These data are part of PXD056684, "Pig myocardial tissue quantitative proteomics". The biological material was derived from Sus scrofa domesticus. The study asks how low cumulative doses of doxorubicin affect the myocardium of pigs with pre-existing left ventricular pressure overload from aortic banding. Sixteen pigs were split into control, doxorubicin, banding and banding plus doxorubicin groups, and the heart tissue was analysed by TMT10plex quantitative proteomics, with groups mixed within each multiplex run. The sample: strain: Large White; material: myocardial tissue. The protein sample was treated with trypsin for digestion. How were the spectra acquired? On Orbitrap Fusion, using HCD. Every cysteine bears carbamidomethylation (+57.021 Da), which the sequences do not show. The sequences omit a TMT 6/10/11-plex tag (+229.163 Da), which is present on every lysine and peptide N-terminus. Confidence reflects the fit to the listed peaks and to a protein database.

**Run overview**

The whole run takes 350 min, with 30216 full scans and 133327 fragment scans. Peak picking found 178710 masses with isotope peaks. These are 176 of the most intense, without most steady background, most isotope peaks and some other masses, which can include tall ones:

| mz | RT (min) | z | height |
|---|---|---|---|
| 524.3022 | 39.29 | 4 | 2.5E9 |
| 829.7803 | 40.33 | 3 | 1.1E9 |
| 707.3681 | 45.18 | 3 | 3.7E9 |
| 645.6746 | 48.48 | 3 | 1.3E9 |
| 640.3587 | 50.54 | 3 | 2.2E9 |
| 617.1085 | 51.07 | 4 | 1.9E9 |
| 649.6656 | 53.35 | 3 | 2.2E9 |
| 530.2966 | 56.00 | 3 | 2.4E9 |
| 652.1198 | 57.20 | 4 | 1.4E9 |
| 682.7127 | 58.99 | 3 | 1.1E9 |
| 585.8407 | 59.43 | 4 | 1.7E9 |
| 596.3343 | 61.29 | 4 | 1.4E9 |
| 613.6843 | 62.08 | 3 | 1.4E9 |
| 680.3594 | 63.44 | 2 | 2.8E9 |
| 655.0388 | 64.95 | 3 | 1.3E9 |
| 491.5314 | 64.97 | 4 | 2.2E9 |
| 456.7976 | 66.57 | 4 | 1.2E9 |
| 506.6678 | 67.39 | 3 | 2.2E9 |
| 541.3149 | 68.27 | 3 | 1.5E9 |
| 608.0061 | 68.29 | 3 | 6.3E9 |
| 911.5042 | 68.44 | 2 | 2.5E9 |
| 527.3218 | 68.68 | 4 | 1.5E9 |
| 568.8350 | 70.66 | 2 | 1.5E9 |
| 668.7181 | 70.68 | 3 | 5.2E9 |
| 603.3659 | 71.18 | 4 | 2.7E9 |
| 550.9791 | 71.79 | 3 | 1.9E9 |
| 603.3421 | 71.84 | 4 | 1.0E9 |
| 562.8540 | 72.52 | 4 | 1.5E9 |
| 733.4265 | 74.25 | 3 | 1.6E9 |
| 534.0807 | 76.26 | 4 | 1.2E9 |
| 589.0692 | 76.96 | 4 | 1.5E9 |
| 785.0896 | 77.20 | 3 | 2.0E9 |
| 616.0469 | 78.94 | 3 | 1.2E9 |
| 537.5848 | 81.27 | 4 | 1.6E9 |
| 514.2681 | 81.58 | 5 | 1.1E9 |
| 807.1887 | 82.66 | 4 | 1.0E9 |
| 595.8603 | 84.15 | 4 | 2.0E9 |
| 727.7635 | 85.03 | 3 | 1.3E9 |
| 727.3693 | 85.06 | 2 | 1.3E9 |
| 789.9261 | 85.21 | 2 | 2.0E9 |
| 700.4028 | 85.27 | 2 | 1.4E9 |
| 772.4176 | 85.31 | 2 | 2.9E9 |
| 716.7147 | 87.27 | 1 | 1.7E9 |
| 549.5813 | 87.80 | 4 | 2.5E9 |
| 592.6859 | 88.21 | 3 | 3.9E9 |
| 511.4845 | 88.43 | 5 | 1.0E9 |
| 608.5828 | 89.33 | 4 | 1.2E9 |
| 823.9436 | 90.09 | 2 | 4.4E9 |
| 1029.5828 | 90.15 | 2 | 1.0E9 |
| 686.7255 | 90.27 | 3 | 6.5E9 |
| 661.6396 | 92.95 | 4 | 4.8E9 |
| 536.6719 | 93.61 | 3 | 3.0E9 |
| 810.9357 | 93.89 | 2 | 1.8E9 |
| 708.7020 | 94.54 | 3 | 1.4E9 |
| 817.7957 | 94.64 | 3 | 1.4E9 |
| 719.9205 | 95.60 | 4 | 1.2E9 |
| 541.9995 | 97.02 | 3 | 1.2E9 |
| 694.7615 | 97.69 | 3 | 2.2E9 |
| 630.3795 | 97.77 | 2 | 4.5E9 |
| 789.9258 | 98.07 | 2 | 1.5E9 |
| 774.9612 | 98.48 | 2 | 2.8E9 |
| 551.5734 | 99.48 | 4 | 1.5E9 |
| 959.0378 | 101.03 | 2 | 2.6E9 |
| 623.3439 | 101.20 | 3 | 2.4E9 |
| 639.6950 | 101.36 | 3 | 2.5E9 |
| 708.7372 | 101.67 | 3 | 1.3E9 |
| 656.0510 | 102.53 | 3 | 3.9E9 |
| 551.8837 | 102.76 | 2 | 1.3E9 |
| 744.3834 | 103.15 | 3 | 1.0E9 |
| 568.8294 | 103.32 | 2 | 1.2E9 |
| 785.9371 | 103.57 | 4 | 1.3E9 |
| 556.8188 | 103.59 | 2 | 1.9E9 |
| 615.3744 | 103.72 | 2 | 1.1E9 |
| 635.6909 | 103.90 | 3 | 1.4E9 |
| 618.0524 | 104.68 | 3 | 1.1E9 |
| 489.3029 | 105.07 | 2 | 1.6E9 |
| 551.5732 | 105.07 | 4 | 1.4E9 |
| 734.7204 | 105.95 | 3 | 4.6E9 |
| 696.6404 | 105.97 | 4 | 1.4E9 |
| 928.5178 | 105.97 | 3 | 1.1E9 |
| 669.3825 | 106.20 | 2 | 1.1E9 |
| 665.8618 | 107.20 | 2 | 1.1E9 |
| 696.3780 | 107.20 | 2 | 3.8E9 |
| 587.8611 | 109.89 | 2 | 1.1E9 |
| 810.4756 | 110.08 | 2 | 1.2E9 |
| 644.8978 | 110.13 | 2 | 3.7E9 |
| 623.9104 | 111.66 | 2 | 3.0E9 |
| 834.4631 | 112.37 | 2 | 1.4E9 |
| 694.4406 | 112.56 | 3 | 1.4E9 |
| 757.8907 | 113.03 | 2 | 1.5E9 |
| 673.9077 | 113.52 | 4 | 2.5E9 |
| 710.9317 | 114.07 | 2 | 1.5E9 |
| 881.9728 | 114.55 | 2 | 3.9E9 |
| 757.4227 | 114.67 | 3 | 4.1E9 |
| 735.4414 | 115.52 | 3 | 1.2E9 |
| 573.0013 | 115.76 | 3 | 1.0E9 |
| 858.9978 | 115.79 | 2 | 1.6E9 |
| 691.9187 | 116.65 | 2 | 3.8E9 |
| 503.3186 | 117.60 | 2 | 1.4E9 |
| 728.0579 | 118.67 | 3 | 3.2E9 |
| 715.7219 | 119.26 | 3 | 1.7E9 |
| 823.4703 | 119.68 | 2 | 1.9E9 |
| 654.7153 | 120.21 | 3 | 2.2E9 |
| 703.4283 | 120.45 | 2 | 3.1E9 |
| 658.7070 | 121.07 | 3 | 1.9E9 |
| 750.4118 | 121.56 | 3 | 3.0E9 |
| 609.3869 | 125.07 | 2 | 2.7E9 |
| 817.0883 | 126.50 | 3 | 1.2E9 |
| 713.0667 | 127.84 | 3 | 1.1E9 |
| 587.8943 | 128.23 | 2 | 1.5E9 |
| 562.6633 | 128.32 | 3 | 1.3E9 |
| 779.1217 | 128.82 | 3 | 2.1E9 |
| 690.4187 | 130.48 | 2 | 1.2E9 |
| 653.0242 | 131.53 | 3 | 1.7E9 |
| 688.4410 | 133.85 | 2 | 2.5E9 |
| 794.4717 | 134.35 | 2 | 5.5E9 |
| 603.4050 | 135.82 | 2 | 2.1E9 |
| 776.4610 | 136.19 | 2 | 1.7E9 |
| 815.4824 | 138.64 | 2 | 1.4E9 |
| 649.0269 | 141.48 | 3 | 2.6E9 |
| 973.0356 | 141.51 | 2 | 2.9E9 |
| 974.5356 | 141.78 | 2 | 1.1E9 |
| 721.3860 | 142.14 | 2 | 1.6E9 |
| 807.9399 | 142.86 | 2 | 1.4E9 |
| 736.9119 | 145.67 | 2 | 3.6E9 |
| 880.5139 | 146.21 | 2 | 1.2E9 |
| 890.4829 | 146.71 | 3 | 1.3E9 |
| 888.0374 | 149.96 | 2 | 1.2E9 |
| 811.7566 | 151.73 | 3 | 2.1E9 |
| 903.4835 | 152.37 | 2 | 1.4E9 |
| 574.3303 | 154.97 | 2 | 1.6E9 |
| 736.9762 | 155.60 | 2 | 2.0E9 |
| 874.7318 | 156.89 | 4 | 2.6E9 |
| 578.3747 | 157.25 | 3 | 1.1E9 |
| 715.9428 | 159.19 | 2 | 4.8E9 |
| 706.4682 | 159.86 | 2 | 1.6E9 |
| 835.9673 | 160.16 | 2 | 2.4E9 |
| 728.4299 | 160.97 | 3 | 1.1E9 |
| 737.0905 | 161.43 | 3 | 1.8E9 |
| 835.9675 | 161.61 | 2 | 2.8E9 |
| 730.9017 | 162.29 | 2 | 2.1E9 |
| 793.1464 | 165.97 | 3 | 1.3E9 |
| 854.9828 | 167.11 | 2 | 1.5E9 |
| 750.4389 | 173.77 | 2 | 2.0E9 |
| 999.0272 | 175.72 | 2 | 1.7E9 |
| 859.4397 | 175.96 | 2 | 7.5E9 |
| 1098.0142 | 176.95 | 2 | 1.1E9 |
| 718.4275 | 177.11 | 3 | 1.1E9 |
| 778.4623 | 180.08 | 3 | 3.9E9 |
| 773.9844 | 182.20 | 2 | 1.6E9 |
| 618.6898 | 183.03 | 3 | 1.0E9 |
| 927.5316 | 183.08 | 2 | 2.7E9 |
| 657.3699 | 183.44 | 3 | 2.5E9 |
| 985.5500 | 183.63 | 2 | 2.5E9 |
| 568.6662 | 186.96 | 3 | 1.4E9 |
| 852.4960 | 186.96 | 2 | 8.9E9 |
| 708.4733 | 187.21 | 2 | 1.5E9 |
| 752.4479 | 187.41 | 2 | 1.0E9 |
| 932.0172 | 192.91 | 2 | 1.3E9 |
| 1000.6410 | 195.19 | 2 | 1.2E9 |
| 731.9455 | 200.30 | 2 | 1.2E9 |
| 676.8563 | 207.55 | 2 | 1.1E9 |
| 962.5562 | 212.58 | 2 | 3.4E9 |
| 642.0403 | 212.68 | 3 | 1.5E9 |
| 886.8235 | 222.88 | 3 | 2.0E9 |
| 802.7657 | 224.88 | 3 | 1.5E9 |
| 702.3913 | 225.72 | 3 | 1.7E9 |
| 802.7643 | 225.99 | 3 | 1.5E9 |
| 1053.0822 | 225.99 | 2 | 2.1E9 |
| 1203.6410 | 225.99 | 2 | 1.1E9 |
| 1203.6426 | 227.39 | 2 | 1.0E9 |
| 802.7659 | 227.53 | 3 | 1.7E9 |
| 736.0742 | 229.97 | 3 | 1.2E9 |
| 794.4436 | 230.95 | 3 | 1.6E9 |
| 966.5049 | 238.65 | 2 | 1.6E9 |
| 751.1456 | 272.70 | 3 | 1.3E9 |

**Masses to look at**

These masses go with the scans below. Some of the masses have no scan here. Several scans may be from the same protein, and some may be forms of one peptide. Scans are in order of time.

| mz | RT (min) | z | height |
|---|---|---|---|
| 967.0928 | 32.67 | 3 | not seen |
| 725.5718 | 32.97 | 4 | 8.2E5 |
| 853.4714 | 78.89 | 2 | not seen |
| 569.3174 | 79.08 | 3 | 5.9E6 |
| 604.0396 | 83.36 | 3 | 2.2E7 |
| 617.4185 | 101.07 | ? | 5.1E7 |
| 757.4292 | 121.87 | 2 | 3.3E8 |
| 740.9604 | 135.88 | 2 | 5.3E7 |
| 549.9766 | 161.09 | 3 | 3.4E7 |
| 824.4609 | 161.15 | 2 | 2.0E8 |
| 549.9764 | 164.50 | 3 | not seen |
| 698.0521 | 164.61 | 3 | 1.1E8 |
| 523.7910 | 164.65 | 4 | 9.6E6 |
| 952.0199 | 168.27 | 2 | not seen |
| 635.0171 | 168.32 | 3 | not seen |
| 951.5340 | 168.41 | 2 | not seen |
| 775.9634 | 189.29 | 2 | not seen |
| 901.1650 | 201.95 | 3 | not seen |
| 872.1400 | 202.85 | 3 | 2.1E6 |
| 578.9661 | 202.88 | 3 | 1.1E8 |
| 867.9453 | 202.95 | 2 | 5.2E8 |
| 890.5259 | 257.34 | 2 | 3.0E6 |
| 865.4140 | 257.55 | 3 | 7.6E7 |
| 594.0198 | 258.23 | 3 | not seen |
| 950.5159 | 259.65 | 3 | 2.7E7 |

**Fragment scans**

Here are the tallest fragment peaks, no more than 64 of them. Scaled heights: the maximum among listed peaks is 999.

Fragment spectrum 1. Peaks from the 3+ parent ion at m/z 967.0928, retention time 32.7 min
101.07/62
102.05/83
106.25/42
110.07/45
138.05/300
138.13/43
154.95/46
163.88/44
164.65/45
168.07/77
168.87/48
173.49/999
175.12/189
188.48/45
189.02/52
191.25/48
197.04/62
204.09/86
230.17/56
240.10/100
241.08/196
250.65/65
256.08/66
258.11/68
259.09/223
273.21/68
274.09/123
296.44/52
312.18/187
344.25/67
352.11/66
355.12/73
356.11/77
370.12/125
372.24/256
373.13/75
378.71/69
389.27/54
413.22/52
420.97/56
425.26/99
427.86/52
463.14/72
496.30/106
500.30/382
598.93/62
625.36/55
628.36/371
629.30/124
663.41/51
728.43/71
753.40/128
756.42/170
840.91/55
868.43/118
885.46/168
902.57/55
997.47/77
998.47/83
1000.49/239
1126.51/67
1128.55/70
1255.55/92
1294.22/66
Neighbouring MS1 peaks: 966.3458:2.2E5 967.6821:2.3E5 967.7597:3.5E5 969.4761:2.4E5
Explained peaks: 175.12 = y1 +R; 312.18 = y2 +H; 425.26 = y3 +L; 496.30 = y4 +A; 753.40 = y6 +EQ; 868.43 = y7 +D; 997.47 = y8 +E; 1126.51 = y9 +E; 1255.55 = y10 +E; 372.24 = b2 +AA; 500.30 = b3 +Q; 628.36 = b4 +Q; 756.42 = b5 +Q; 885.46 = b6 +E; 1000.49 = b7 +D; 1128.55 = b8 +Q; 273.21 = a1; 344.25 = a2; 355.12 = internal QED-H2O; 373.13 = internal QED; 101.07 = imm(Q); 102.05 = imm(E); 110.07 = imm(H); 230.17 = whole tag; 998.47 = y8 isotope
Likeliest peptide: AAQQQEDQEEEEEEEDEQALHR (prob. 0.99)

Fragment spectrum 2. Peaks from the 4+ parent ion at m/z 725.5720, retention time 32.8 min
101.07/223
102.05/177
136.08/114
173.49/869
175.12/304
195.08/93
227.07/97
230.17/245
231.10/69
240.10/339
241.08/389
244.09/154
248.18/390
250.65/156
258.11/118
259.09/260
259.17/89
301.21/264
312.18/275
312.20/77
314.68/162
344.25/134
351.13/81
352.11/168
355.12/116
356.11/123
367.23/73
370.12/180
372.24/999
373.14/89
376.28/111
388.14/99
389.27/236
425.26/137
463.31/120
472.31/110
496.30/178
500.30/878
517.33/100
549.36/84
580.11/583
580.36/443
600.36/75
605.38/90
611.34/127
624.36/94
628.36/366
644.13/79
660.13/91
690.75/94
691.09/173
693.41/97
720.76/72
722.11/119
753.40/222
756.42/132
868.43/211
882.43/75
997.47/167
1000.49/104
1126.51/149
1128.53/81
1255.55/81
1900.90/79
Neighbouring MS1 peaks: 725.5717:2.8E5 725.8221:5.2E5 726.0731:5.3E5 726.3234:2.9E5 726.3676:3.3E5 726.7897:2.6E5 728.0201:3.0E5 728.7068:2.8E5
The same neutral mass as scan 1, at another charge and at about the same time. The peaks in common include scan 1's y2, y3, y4, y6, y7, y8, y9 and y10.
Explained peaks: 175.12 = y1 +R; 312.18 = y2 +H; 425.26 = y3 +L; 496.30 = y4 +A; 624.36 = y5 +Q; 753.40 = y6 +E; 868.43 = y7 +D; 997.47 = y8 +E; 1126.51 = y9 +E; 1255.55 = y10 +E; 301.21 = b1 +A; 372.24 = b2 +A; 500.30 = b3 +Q; 628.36 = b4 +Q; 756.42 = b5 +Q; 1000.49 = b7 +ED; 611.34 = b4-NH3; 344.25 = a2; 472.31 = a3; 600.36 = a4; 355.12 = internal QED-H2O; 370.12 = internal EEE-H2O; 373.14 = internal QED; 388.14 = internal EEE; 101.07 = imm(Q); 102.05 = imm(E); 230.17 = whole tag
Likeliest peptide: AAQQQEDQEEEEEEEDEQALHR (prob. 0.99)

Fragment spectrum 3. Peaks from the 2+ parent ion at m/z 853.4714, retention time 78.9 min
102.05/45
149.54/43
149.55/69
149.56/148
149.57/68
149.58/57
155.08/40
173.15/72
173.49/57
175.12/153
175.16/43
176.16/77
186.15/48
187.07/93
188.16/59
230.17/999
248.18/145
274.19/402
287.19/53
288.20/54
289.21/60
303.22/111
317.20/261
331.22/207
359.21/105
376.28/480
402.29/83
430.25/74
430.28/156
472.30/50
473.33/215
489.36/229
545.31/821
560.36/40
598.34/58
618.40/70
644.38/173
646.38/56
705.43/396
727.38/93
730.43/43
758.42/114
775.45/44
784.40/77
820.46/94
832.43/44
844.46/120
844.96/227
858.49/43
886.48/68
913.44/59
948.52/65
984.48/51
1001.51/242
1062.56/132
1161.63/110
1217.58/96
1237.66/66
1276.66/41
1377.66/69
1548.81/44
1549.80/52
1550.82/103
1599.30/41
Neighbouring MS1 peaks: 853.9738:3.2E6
Explained peaks: 376.28 = y1 +K; 489.36 = y2 +L; 618.40 = y3 +E; 705.43 = y4 +S; 820.46 = y5 +D; 948.52 = y6 +Q; 1062.56 = y7 +N; 1161.63 = y8 +V; 1276.66 = y9 +D; 317.20 = b1 +S; 430.28 = b2 +L; 545.31 = b3 +D; 644.38 = b4 +V; 758.42 = b5 +N; 886.48 = b6 +Q; 1001.51 = b7 +D; 1217.58 = b9 +SE; 984.48 = b7-NH3; 289.21 = a1; 402.29 = a2; 730.43 = a5; 858.49 = a6; 844.46 = precursor-H2O^2+; 844.96 = precursor-NH3^2+; 102.05 = imm(E); 230.17 = whole tag
Likeliest peptide: SLDVNQDSELK (prob. 0.99)

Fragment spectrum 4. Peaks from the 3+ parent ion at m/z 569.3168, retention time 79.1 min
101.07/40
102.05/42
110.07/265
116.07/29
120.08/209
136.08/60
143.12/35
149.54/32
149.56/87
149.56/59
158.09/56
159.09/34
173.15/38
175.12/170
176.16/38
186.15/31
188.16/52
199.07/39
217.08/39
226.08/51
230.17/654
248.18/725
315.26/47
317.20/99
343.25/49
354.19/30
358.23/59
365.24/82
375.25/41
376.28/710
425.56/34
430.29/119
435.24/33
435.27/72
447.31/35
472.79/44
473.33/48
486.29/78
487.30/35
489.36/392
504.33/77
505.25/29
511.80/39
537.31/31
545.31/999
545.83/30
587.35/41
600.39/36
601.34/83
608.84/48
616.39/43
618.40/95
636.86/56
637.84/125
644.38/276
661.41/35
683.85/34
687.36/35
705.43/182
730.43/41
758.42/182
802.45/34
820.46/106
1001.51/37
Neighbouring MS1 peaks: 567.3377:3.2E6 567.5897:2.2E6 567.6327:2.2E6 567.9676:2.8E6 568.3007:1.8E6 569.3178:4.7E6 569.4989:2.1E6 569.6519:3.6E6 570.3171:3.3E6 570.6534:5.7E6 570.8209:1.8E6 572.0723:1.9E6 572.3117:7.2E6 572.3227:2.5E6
The same neutral mass as scan 3, at another charge and at about the same time. Recurring here: that scan's b4, b5, b7, y1, y2, y3, y4 and y5.
Explained peaks: 376.28 = y1 +K; 489.36 = y2 +L; 618.40 = y3 +E; 705.43 = y4 +S; 820.46 = y5 +D; 317.20 = b1 +S; 430.29 = b2 +L; 545.31 = b3 +D; 644.38 = b4 +V; 758.42 = b5 +N; 1001.51 = b7 +QD; 600.39 = y3-H2O; 802.45 = y5-H2O; 616.39 = a4; 730.43 = a5; 199.07 = internal SE-H2O; 217.08 = internal SE; 101.07 = imm(Q); 102.05 = imm(E); 230.17 = whole tag
Likeliest peptide: SLDVNQDSELK (prob. 0.99)

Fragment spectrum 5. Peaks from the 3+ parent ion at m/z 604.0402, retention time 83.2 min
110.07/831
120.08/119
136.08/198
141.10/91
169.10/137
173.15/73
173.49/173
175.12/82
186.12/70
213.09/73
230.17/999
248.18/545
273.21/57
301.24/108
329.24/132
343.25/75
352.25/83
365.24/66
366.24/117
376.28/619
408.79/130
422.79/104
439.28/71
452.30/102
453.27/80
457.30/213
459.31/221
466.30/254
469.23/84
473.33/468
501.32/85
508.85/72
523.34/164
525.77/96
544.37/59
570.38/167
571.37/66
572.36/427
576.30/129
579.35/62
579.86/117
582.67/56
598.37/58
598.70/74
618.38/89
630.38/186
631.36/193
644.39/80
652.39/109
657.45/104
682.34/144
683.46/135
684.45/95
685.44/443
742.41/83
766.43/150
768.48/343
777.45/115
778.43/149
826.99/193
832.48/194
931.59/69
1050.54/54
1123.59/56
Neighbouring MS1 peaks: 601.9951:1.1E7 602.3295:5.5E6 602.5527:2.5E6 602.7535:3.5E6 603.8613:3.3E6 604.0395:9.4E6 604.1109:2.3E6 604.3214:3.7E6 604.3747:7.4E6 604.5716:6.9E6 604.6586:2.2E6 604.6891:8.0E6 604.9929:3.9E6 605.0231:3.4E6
Explained peaks: 376.28 = y1 +K; 523.34 = y2 +F; 652.39 = y3 +E; 766.43 = y4 +N; 366.24 = b3^2+ +KGS; 422.79 = b4^2+ +L; 931.59 = b5 +S; 466.30 = b5^2+; 579.86 = b7^2+ +IN; 644.39 = b8^2+ +E; 457.30 = b5-H2O^2+; 598.37 = precursor-NH3^3+; 120.08 = imm(F); 230.17 = whole tag; 598.70 = precursor-NH3^3+ isotope
Likeliest peptide: KGSLSINEFK (prob. 0.99)

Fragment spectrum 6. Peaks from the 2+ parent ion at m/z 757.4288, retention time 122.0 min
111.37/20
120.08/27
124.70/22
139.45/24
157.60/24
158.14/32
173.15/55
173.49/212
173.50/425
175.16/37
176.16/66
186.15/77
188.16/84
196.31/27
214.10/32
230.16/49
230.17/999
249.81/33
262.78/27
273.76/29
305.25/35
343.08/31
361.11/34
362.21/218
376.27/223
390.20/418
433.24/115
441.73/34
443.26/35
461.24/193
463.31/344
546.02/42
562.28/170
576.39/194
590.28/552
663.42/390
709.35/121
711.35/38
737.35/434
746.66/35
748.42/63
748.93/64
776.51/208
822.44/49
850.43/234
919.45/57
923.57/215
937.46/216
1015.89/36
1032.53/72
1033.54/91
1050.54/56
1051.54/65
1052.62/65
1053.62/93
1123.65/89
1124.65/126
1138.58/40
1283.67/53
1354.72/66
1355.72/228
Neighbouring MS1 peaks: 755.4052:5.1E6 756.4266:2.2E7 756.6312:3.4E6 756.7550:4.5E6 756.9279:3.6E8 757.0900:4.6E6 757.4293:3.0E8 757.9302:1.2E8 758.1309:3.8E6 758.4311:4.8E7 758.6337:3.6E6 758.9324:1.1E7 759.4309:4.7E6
Explained peaks: 376.27 = y1 +K; 463.31 = y2 +S; 576.39 = y3 +L; 663.42 = y4 +S; 776.51 = y5 +L; 923.57 = y6 +F; 1052.62 = y7 +E; 1123.65 = y8 +A; 390.20 = b1 +C; 461.24 = b2 +A; 590.28 = b3 +E; 737.35 = b4 +F; 850.43 = b5 +L; 937.46 = b6 +S; 1050.54 = b7 +L; 919.45 = b6-H2O; 1032.53 = b7-H2O; 362.21 = a1; 433.24 = a2; 562.28 = a3; 709.35 = a4; 822.44 = a5; 120.08 = imm(F); 230.17 = whole tag; 1033.54 = b7-H2O isotope; 1051.54 = b7 isotope; 1053.62 = y7 isotope; 1124.65 = y8 isotope
Likeliest peptide: CAEFLSLSK picked at isotope +1 (prob. 0.90)

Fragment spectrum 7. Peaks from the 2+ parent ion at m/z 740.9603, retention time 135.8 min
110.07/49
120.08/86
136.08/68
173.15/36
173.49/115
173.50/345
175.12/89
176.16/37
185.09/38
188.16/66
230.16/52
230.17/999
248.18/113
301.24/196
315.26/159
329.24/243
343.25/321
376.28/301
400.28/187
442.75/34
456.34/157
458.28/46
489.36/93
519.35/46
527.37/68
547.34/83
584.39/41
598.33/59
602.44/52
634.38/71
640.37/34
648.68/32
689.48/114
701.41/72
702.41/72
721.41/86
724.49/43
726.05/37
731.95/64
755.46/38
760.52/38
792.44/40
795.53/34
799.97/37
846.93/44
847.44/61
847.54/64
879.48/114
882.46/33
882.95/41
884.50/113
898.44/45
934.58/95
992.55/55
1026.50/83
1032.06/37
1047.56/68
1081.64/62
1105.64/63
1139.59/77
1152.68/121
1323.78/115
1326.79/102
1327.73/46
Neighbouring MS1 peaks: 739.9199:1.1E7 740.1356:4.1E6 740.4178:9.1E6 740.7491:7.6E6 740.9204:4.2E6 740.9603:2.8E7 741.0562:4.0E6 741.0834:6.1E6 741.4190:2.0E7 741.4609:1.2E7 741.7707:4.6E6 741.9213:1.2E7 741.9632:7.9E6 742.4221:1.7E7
Explained peaks: 376.28 = y1 +K; 489.36 = y2 +L; 602.44 = y3 +L; 689.48 = y4 +S; 760.52 = y5 +A; 847.54 = y6 +S; 934.58 = y7 +S; 1081.64 = y8 +F; 1152.68 = y9 +A; 329.24 = b1 +V; 400.28 = b2 +A; 547.34 = b3 +F; 634.38 = b4 +S; 721.41 = b5 +S; 792.44 = b6 +A; 879.48 = b7 +S; 992.55 = b8 +L; 1105.64 = b9 +L; 301.24 = a1; 519.35 = a3; 731.95 = precursor-H2O^2+; 120.08 = imm(F); 230.17 = whole tag
Likeliest peptide: VAFSSASLLK (prob. 0.99)
Looks chimeric with: LIQGNEYLFR (2+), giving 175.12 = y1; 456.34 = b2; 584.39 = b3; 598.33 = y4; 755.46 = b5; 884.50 = b6; 898.44 = y7; 1026.50 = y8; 1047.56 = b7; 1139.59 = y9

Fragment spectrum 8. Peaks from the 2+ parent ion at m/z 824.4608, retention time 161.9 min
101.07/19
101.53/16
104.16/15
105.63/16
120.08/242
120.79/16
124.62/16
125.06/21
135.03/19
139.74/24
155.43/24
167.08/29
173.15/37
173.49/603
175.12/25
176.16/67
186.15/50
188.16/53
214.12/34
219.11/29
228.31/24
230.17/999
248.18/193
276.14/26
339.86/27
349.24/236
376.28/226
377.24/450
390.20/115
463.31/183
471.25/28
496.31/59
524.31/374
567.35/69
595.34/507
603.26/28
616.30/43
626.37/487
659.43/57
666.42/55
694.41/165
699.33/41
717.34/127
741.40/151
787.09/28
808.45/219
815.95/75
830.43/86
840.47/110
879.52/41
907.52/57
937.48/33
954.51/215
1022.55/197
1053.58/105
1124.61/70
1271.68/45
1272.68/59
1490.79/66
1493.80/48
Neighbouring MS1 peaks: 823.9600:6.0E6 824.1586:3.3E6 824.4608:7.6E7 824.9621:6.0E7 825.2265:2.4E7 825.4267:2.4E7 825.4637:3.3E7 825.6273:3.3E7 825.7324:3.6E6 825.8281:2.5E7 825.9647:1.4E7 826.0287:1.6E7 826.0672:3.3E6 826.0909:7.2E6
Explained peaks: 376.28 = y1 +K; 463.31 = y2 +S; 626.37 = y3 +Y; 741.40 = y4 +D; 840.47 = y5 +V; 954.51 = y6 +N; 1053.58 = y7 +V; 1124.61 = y8 +A; 1271.68 = y9 +F; 377.24 = b1 +F; 524.31 = b2 +F; 595.34 = b3 +A; 694.41 = b4 +V; 808.45 = b5 +N; 907.52 = b6 +V; 1022.55 = b7 +D; 937.48 = y6-NH3; 349.24 = a1; 496.31 = a2; 567.35 = a3; 666.42 = a4; 879.52 = a6; 815.95 = precursor-NH3^2+; 214.12 = internal VN; 219.11 = internal FA; 120.08 = imm(F); 230.17 = whole tag; 1272.68 = y9 isotope
Likeliest peptide: FFAVNVDYSK (prob. 0.99)

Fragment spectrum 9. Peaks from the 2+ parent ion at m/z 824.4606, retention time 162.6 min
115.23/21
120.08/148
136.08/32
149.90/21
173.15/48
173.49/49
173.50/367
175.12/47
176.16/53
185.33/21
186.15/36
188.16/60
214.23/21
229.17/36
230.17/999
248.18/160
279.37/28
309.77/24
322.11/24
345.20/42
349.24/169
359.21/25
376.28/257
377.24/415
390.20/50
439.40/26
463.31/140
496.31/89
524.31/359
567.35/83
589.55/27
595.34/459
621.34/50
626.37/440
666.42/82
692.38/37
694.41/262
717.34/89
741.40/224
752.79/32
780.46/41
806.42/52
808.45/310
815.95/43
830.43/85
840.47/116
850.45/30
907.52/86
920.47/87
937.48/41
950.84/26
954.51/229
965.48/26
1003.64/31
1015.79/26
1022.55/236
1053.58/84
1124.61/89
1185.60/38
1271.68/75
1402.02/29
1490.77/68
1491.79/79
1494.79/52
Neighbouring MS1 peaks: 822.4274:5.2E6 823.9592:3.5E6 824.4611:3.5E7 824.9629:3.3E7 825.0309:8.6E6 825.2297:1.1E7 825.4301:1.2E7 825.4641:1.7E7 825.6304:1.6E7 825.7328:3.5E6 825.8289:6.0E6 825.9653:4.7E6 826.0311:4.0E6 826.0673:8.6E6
The same precursor as scan 8. Recurring here: scan 8's y2, y3, y4, y5, y6, y7, y8 and y9.
Explained peaks: 376.28 = y1 +K; 463.31 = y2 +S; 626.37 = y3 +Y; 741.40 = y4 +D; 840.47 = y5 +V; 954.51 = y6 +N; 1053.58 = y7 +V; 1124.61 = y8 +A; 1271.68 = y9 +F; 377.24 = b1 +F; 524.31 = b2 +F; 595.34 = b3 +A; 694.41 = b4 +V; 808.45 = b5 +N; 907.52 = b6 +V; 1022.55 = b7 +D; 1185.60 = b8 +Y; 937.48 = y6-NH3; 349.24 = a1; 496.31 = a2; 567.35 = a3; 666.42 = a4; 780.46 = a5; 815.95 = precursor-NH3^2+; 120.08 = imm(F); 136.08 = imm(Y); 230.17 = whole tag
Likeliest peptide: FFAVNVDYSK (prob. 0.99)

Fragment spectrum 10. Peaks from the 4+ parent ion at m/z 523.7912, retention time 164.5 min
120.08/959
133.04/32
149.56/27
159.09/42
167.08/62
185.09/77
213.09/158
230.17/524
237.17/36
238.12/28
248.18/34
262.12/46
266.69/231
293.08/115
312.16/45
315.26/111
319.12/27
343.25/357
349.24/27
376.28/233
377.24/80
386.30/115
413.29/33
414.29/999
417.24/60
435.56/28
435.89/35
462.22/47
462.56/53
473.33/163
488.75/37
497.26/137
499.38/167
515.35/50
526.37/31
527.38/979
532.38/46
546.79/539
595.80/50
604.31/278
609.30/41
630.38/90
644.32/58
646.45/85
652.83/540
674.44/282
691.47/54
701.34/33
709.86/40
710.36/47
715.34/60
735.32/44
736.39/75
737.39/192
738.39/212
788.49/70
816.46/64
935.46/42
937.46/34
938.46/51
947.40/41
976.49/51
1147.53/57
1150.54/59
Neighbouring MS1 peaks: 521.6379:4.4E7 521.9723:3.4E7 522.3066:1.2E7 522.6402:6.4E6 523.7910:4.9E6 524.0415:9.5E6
Explained peaks: 376.28 = y1 +K; 532.38 = y2 +R; 266.69 = y2^2+; 417.24 = y4^2+ +WD; 497.26 = y5^2+ +C; 546.79 = y6^2+ +V; 604.31 = y7^2+ +D; 652.83 = y8^2+ +P; 435.56 = y8^3+; 709.86 = y9^2+ +N; 343.25 = b1 +L; 414.29 = b2 +A; 527.38 = b3 +L; 674.44 = b4 +F; 788.49 = b5 +N; 515.35 = y2-NH3; 630.38 = y3-NH3; 816.46 = y4-NH3; 976.49 = y5-NH3; 488.75 = y5-NH3^2+; 595.80 = y7-NH3^2+; 644.32 = y8-NH3^2+; 701.34 = y9-NH3^2+; 315.26 = a1; 386.30 = a2; 499.38 = a3; 646.45 = a4; 185.09 = internal PD-CO; 213.09 = internal PD; 262.12 = internal FN; 312.16 = internal PDV; 120.08 = imm(F); 133.04 = imm(C(cam)); 159.09 = imm(W); 230.17 = whole tag; 435.89 = y8^3+ isotope; 710.36 = y9^2+ isotope
Likeliest peptide: LALFNPDVCWDRK (prob. 0.99)

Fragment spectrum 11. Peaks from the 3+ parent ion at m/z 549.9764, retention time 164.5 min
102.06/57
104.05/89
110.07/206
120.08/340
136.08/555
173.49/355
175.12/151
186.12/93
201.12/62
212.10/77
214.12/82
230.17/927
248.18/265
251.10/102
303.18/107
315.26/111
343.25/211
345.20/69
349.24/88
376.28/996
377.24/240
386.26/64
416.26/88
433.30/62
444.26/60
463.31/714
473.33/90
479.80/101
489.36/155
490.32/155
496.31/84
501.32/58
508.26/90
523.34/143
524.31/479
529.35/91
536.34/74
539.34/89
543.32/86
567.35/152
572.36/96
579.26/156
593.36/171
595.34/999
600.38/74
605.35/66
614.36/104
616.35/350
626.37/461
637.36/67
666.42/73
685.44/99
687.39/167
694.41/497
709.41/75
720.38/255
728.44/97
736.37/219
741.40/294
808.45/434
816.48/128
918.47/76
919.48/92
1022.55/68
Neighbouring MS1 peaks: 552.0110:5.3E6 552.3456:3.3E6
The same neutral mass as scan 8, in a different charge state, but 3 min later. Recurring here: scan 8's b3, b4, b5, b7, y1, y2, y3 and y4.
Explained peaks: 376.28 = y1 +K; 463.31 = y2 +S; 626.37 = y3 +Y; 741.40 = y4 +D; 377.24 = b1 +F; 524.31 = b2 +F; 595.34 = b3 +A; 694.41 = b4 +V; 808.45 = b5 +N; 1022.55 = b7 +VD; 349.24 = a1; 496.31 = a2; 567.35 = a3; 666.42 = a4; 186.12 = internal VN-CO; 214.12 = internal VN; 251.10 = internal YS; 120.08 = imm(F); 136.08 = imm(Y); 230.17 = whole tag
Likeliest peptide: FFAVNVDYSK (prob. 0.99)

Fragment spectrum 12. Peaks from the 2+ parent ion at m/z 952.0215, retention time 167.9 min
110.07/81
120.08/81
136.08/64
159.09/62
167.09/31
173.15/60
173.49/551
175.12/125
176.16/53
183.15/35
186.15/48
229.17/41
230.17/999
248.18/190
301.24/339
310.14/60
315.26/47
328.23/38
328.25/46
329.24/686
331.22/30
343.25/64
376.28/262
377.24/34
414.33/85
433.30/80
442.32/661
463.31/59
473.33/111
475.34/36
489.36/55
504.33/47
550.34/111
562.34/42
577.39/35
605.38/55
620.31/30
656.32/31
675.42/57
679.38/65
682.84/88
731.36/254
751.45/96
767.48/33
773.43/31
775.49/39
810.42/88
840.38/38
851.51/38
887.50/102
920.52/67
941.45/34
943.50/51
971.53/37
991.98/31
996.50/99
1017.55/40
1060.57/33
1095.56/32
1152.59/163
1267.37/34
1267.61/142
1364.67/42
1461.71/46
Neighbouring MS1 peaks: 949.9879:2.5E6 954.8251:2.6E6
Explained peaks: 376.28 = y1 +K; 463.31 = y2 +S; 550.34 = y3 +S; 679.38 = y4 +E; 810.42 = y5 +M; 996.50 = y6 +W; 1095.56 = y7 +V; 1152.59 = y8 +G; 1267.61 = y9 +N[+0.9840]; 1364.67 = y10 +P; 682.84 = y10^2+; 1461.71 = y11 +P; 731.36 = y11^2+; 329.24 = b1 +V; 442.32 = b2 +L; 751.45 = b5 +PPN[+0.9840]; 301.24 = a1; 414.33 = a2; 943.50 = precursor-NH3^2+; 310.14 = internal PPN[+0.9840]; 159.09 = imm(W); 230.17 = whole tag
Likeliest peptide: VLPPN[+0.9840]GVWMESSK (prob. 0.99)

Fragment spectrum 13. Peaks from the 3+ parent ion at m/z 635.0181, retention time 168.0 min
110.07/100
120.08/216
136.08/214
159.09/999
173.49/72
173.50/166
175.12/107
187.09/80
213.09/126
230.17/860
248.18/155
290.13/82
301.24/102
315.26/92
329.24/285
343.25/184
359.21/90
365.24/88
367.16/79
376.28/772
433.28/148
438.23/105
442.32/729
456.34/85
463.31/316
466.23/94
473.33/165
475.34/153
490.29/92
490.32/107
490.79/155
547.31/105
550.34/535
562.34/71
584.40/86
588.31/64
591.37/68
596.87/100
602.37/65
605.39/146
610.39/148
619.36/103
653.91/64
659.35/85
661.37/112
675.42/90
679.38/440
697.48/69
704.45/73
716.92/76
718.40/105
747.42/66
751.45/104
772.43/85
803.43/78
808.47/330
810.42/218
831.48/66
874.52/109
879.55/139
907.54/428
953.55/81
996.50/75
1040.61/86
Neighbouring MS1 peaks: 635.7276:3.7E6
Same neutral mass as scan 12, in a different charge state and at about the same time. Recurring here: scan 12's b2, b5, y1, y2, y3, y4, y5 and y6.
Explained peaks: 376.28 = y1 +K; 463.31 = y2 +S; 550.34 = y3 +S; 679.38 = y4 +E; 810.42 = y5 +M; 996.50 = y6 +W; 329.24 = b1 +V; 442.32 = b2 +L; 751.45 = b5 +PPN[+0.9840]; 808.47 = b6 +G; 907.54 = b7 +V; 661.37 = y4-H2O; 301.24 = a1; 879.55 = a7; 213.09 = internal PN[+0.9840]; 367.16 = internal PPN[+0.9840]G; 466.23 = internal PPN[+0.9840]GV; 159.09 = imm(W); 230.17 = whole tag
Likeliest peptide: VLPPN[+0.9840]GVWMESSK (prob. 0.95)

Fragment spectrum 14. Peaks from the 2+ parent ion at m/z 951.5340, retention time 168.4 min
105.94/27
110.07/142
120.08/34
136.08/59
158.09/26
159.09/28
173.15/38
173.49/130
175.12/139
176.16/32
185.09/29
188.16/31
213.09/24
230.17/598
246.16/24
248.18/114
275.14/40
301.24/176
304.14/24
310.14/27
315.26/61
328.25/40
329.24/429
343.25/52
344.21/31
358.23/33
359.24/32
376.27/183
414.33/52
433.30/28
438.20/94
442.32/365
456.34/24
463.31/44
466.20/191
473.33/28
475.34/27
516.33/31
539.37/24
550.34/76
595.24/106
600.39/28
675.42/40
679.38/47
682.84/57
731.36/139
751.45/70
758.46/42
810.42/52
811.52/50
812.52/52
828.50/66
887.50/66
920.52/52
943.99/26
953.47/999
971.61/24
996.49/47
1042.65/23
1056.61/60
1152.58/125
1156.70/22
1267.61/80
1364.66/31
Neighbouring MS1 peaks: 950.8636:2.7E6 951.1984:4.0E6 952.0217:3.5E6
Against scan 12, the neutral mass is about 0.97 Da lighter. Shared peaks include that scan's b2, y1, y2, y3, y4, y5, y6 and y8.
Explained peaks: 376.27 = y1 +K; 463.31 = y2 +S; 550.34 = y3 +S; 679.38 = y4 +E; 810.42 = y5 +M; 996.49 = y6 +W; 1152.58 = y8 +GV; 329.24 = b1 +V; 442.32 = b2 +L; 539.37 = b3 +P; 301.24 = a1; 414.33 = a2; 159.09 = imm(W); 230.17 = whole tag
Likeliest peptide: VLPPNGVWMESSK (prob. 0.99)

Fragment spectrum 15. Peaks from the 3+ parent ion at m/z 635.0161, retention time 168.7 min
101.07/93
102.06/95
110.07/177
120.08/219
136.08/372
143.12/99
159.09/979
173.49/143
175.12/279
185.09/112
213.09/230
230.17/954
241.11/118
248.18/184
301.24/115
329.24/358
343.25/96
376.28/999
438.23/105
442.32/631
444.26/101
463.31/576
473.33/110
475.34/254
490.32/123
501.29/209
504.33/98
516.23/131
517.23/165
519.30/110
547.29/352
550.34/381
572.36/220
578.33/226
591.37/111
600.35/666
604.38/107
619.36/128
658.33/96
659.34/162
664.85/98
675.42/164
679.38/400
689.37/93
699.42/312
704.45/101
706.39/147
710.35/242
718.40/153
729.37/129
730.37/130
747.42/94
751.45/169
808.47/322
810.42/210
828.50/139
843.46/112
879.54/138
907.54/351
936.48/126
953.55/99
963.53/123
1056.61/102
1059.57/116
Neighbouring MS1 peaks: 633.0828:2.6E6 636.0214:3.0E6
Same neutral mass as scan 12, at another charge. Recurring here: scan 12's b1, b2, b5, y1, y2, y3, y4 and y5.
Explained peaks: 376.28 = y1 +K; 463.31 = y2 +S; 550.34 = y3 +S; 679.38 = y4 +E; 810.42 = y5 +M; 329.24 = b1 +V; 442.32 = b2 +L; 751.45 = b5 +PPN[+0.9840]; 808.47 = b6 +G; 907.54 = b7 +V; 301.24 = a1; 879.54 = a7; 102.06 = imm(E); 159.09 = imm(W); 230.17 = whole tag
Likeliest peptide: VLPPN[+0.9840]GVWMESSK (prob. 0.95)

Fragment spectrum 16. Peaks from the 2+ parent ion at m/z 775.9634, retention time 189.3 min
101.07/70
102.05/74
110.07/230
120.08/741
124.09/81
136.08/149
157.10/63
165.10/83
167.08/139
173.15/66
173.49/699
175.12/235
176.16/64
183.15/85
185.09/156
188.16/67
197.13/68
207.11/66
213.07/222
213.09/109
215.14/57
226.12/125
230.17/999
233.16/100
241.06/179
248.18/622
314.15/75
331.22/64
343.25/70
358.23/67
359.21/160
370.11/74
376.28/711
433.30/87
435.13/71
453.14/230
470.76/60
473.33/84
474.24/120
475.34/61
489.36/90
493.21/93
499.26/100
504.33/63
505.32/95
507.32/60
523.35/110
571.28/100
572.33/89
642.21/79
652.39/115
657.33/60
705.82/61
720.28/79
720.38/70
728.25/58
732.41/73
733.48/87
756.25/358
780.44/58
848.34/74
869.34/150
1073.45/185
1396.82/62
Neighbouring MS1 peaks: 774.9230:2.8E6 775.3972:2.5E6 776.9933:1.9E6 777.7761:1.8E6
Explained peaks: 376.28 = y1 +K; 433.30 = y2 +G; 359.21 = b1 +E; 474.24 = b2 +D; 720.38 = b4 +FV; 331.22 = a1; 102.05 = imm(E); 120.08 = imm(F); 230.17 = whole tag
Likeliest peptide: EDFVLAITGK (prob. 0.99)

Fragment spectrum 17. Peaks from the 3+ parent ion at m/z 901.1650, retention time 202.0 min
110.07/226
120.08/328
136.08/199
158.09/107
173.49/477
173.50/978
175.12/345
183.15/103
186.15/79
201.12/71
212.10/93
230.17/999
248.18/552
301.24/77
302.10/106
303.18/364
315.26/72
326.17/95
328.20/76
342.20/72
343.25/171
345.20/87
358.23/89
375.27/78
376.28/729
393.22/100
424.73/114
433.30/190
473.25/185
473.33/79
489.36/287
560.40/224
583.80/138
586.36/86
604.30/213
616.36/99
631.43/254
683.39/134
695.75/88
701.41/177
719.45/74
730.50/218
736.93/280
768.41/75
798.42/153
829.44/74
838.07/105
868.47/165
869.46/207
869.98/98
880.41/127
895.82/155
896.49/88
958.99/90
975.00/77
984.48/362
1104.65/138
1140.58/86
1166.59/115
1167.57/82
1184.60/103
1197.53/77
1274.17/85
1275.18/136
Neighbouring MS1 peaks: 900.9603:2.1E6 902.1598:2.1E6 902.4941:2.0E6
Explained peaks: 376.28 = y1 +K; 489.36 = y2 +L; 1104.65 = y8; 345.20 = b1 +D; 473.25 = b2 +Q; 683.39 = b4 +LP; 1184.60 = b8; 1166.59 = b8-H2O; 1167.57 = b8-NH3; 230.17 = whole tag
Likeliest peptide: DQLPSWIDQERSWAVATLK (prob. 0.60)

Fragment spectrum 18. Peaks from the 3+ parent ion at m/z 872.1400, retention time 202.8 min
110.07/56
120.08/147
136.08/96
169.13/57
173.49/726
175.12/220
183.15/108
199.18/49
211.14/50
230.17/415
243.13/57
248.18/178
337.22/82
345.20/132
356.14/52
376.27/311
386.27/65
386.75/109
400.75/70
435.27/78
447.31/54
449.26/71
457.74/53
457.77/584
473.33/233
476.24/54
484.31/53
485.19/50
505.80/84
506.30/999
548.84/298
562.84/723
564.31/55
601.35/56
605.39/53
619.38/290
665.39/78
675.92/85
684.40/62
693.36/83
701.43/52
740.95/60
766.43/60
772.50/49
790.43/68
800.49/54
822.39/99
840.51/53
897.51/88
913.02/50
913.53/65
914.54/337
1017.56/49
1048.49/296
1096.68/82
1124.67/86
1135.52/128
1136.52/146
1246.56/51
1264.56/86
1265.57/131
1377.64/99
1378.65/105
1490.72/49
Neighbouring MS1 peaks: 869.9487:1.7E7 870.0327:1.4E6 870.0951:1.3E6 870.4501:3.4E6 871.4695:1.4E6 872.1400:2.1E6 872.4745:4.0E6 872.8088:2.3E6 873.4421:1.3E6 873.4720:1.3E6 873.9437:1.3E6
Explained peaks: 175.12 = y1 +R; 435.27 = y3 +LF; 564.31 = y4 +E; 693.36 = y5 +E; 822.39 = y6 +E; 1048.49 = y8 +PE; 1135.52 = y9 +S; 1264.56 = y10 +E; 1377.64 = y11 +L; 1490.72 = y12 +I; 386.27 = b1 +R; 701.43 = b4 +PAF; 800.49 = b5 +V; 400.75 = b5^2+; 914.54 = b6 +N; 457.77 = b6^2+; 506.30 = b7^2+ +P; 1124.67 = b8 +L; 562.84 = b8^2+; 619.38 = b9^2+ +I; 675.92 = b10^2+ +L; 1246.56 = y10-H2O; 684.40 = b4-NH3; 897.51 = b6-NH3; 449.26 = b6-NH3^2+; 772.50 = a5; 1096.68 = a8; 183.15 = internal PL-CO; 211.14 = internal PL; 243.13 = internal LE; 356.14 = internal PEE; 485.19 = internal PEEE; 120.08 = imm(F); 230.17 = whole tag; 1136.52 = y9 isotope; 1265.57 = y10 isotope; 1378.65 = y11 isotope
Likeliest peptide: RPAFVNPLILESPEEEELFR (prob. 0.99)

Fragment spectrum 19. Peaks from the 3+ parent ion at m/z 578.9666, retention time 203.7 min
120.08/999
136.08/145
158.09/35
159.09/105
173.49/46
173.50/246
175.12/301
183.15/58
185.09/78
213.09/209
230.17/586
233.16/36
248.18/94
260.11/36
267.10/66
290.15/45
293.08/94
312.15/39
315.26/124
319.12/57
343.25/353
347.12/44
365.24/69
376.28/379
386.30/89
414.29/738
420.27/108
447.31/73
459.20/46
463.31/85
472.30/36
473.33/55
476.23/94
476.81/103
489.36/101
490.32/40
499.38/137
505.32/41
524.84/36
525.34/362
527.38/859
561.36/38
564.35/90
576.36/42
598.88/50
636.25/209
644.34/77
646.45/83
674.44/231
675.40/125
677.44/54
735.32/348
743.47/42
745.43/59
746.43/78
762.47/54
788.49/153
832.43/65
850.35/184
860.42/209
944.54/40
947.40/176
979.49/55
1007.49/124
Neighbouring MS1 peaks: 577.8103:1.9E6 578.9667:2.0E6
Relative to scan 10, the neutral mass is about 357.26 Da lighter. Recurring here: scan 10's b1, b2, b3, b4 and b5. Shifted by that mass: scan 10's y2 to 175.12 (y1 here).
Explained peaks: 175.12 = y1 +R; 290.15 = y2 +D; 476.23 = y3 +W; 636.25 = y4 +C; 735.32 = y5 +V; 850.35 = y6 +D; 947.40 = y7 +P; 343.25 = b1 +L; 414.29 = b2 +A; 527.38 = b3 +L; 674.44 = b4 +F; 788.49 = b5 +N; 158.09 = y1-NH3; 459.20 = y3-NH3; 315.26 = a1; 386.30 = a2; 499.38 = a3; 646.45 = a4; 185.09 = internal PD-CO; 213.09 = internal PD; 260.11 = internal VC; 312.15 = internal PDV; 319.12 = internal CW-CO; 347.12 = internal CW; 120.08 = imm(F); 159.09 = imm(W); 230.17 = whole tag
Likeliest peptide: LALFNPDVCWDR (prob. 0.99)

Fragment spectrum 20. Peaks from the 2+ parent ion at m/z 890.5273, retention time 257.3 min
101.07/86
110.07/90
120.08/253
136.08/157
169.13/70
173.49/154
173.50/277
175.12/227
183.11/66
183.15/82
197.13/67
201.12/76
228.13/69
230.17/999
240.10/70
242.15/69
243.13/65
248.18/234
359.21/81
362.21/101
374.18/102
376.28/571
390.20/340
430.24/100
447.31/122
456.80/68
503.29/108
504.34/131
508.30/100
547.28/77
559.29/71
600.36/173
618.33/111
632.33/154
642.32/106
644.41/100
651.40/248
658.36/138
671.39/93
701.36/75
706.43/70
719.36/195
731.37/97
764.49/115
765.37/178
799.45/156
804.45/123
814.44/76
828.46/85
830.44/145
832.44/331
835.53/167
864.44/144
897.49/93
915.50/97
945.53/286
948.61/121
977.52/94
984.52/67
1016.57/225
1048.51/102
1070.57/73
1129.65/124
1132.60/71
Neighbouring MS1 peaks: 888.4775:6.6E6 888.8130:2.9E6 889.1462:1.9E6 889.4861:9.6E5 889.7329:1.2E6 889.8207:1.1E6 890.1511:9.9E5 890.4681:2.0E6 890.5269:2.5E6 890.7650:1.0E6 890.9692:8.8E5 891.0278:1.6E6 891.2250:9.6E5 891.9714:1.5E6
Explained peaks: 376.28 = y1 +K; 504.34 = y2 +Q; 651.40 = y3 +F; 764.49 = y4 +I; 835.53 = y5 +A; 948.61 = y6 +I; 390.20 = b1 +C; 503.29 = b2 +I; 632.33 = b3 +E; 719.36 = b4 +S; 832.44 = b5 +L; 945.53 = b6 +I; 1016.57 = b7 +A; 1129.65 = b8 +I; 814.44 = b5-H2O; 362.21 = a1; 804.45 = a5; 101.07 = imm(Q); 120.08 = imm(F); 230.17 = whole tag
Likeliest peptide: CIESLIAIFQK (prob. 0.99)
Looks chimeric with: ELQAQLQEQQVQVEMDMSKPDLTAALR (4+), giving 175.12 = y1; 600.36 = b3; 644.41 = y6; 671.39 = b4; 799.45 = b5

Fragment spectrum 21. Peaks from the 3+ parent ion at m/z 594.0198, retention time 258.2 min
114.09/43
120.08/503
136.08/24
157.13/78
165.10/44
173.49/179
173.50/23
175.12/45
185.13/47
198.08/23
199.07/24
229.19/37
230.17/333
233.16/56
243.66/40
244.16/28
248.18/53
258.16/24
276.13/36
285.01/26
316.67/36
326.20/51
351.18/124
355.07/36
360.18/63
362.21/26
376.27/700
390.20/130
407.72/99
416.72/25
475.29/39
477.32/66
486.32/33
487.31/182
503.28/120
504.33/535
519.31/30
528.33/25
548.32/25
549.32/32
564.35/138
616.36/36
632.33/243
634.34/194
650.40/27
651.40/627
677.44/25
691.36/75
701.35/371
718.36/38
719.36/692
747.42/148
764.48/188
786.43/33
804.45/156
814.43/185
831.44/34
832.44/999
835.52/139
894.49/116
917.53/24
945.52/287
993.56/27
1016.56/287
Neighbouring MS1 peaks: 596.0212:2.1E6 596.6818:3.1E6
The same neutral mass as scan 20, at another charge. Recurring here: scan 20's b5, b6, b7, y1, y2, y3, y4 and y5.
Explained peaks: 376.27 = y1 +K; 504.33 = y2 +Q; 651.40 = y3 +F; 326.20 = y3^2+; 764.48 = y4 +I; 835.52 = y5 +A; 390.20 = b1 +C; 503.28 = b2 +I; 632.33 = b3 +E; 719.36 = b4 +S; 832.44 = b5 +L; 945.52 = b6 +I; 1016.56 = b7 +A; 486.32 = y2-H2O; 487.31 = y2-NH3; 244.16 = y2-NH3^2+; 701.35 = b4-H2O; 814.43 = b5-H2O; 362.21 = a1; 475.29 = a2; 691.36 = a4; 804.45 = a5; 917.53 = a6; 157.13 = internal IA-CO; 185.13 = internal IA; 276.13 = internal FQ; 120.08 = imm(F); 230.17 = whole tag
Likeliest peptide: CIESLIAIFQK (prob. 0.99)

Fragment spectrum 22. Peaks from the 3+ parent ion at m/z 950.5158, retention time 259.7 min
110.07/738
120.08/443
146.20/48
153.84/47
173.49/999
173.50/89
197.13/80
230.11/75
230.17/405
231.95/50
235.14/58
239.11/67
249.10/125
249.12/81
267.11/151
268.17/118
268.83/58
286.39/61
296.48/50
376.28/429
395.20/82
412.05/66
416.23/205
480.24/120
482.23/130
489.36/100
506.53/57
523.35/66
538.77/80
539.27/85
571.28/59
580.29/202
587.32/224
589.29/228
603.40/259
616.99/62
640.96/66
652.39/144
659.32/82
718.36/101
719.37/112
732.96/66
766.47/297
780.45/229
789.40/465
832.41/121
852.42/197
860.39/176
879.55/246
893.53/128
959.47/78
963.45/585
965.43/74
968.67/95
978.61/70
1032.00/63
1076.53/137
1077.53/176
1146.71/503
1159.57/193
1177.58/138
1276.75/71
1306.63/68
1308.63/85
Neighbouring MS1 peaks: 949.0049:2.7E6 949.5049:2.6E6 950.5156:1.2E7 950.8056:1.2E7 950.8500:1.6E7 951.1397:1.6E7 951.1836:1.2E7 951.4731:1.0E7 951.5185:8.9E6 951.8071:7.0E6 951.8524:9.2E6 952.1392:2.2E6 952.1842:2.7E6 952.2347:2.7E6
Explained peaks: no assignments
Likeliest peptide: unassigned

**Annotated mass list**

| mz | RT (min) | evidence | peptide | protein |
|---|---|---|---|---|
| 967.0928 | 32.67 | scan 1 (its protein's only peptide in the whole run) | AAQQQEDQEEEEEEEDEQALHR | IGBP1 (rests on one peptide) |
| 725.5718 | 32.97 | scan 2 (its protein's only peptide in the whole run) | AAQQQEDQEEEEEEEDEQALHR | IGBP1 (rests on one peptide) |
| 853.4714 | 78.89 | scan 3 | SLDVNQDSELK | S100A13 |
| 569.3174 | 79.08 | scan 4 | SLDVNQDSELK | S100A13 |
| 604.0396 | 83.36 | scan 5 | KGSLSINEFK | S100A13 |
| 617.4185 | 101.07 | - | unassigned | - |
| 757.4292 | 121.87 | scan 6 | CAEFLSLSK picked at isotope +1 | ATP5PD |
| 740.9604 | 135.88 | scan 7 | VAFSSASLLK | ACOT9 |
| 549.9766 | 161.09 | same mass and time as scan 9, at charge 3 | FFAVNVDYSK | Cytochrome c oxidase subunit NDUFA4 (A0A4X1TPE6) |
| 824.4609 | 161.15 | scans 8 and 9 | FFAVNVDYSK | Cytochrome c oxidase subunit NDUFA4 (A0A4X1TPE6) |
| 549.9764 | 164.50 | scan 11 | FFAVNVDYSK | Cytochrome c oxidase subunit NDUFA4 (A0A4X1TPE6) |
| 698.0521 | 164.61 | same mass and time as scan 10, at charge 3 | LALFNPDVCWDRK | Cytochrome c oxidase subunit NDUFA4 (A0A4X1TPE6) |
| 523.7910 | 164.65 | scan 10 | LALFNPDVCWDRK | Cytochrome c oxidase subunit NDUFA4 (A0A4X1TPE6) |
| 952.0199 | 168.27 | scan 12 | VLPPN[+0.9840]GVWMESSK | ACOT9 |
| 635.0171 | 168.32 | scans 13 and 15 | VLPPN[+0.9840]GVWMESSK | ACOT9 |
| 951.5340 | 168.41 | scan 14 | VLPPNGVWMESSK | ACOT9 |
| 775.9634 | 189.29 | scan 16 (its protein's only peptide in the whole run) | EDFVLAITGK | NFIC (or a close relative) (rests on one peptide) |
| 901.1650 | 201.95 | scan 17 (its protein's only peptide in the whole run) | DQLPSWIDQERSWAVATLK (uncertain) | DYNC2H1, if the peptide is right (rests on one peptide) |
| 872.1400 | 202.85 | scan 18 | RPAFVNPLILESPEEEELFR | ACOT9 |
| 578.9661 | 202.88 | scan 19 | LALFNPDVCWDR | Cytochrome c oxidase subunit NDUFA4 (A0A4X1TPE6) |
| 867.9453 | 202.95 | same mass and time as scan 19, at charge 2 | LALFNPDVCWDR | Cytochrome c oxidase subunit NDUFA4 (A0A4X1TPE6) |
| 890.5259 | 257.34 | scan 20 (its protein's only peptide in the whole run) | CIESLIAIFQK | S100A11 (rests on one peptide) |
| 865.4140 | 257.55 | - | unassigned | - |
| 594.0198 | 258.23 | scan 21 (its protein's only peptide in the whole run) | CIESLIAIFQK | S100A11 (rests on one peptide) |
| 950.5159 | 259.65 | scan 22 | unassigned | - |

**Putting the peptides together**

- Scans 3, 4 and 5: 2 peptides of Protein S100-A13 (S100A13, A0A8D2ACY3). These scans cover residues 168-177 and 200-210 of its 236 residues.
- Scans 7, 12, 13, 14, 15 and 18: 3 peptides of Acyl-CoA thioesterase 9 (ACOT9, A0A8W4FG64). These scans cover residues 231-250, 260-269 and 299-311 of its 451 residues.
- Scans 8, 9, 10, 11 and 19: 3 peptides of Cytochrome c oxidase subunit NDUFA4 (A0A4X1TPE6). These scans cover residues 91-103 and 120-129 of its 137 residues.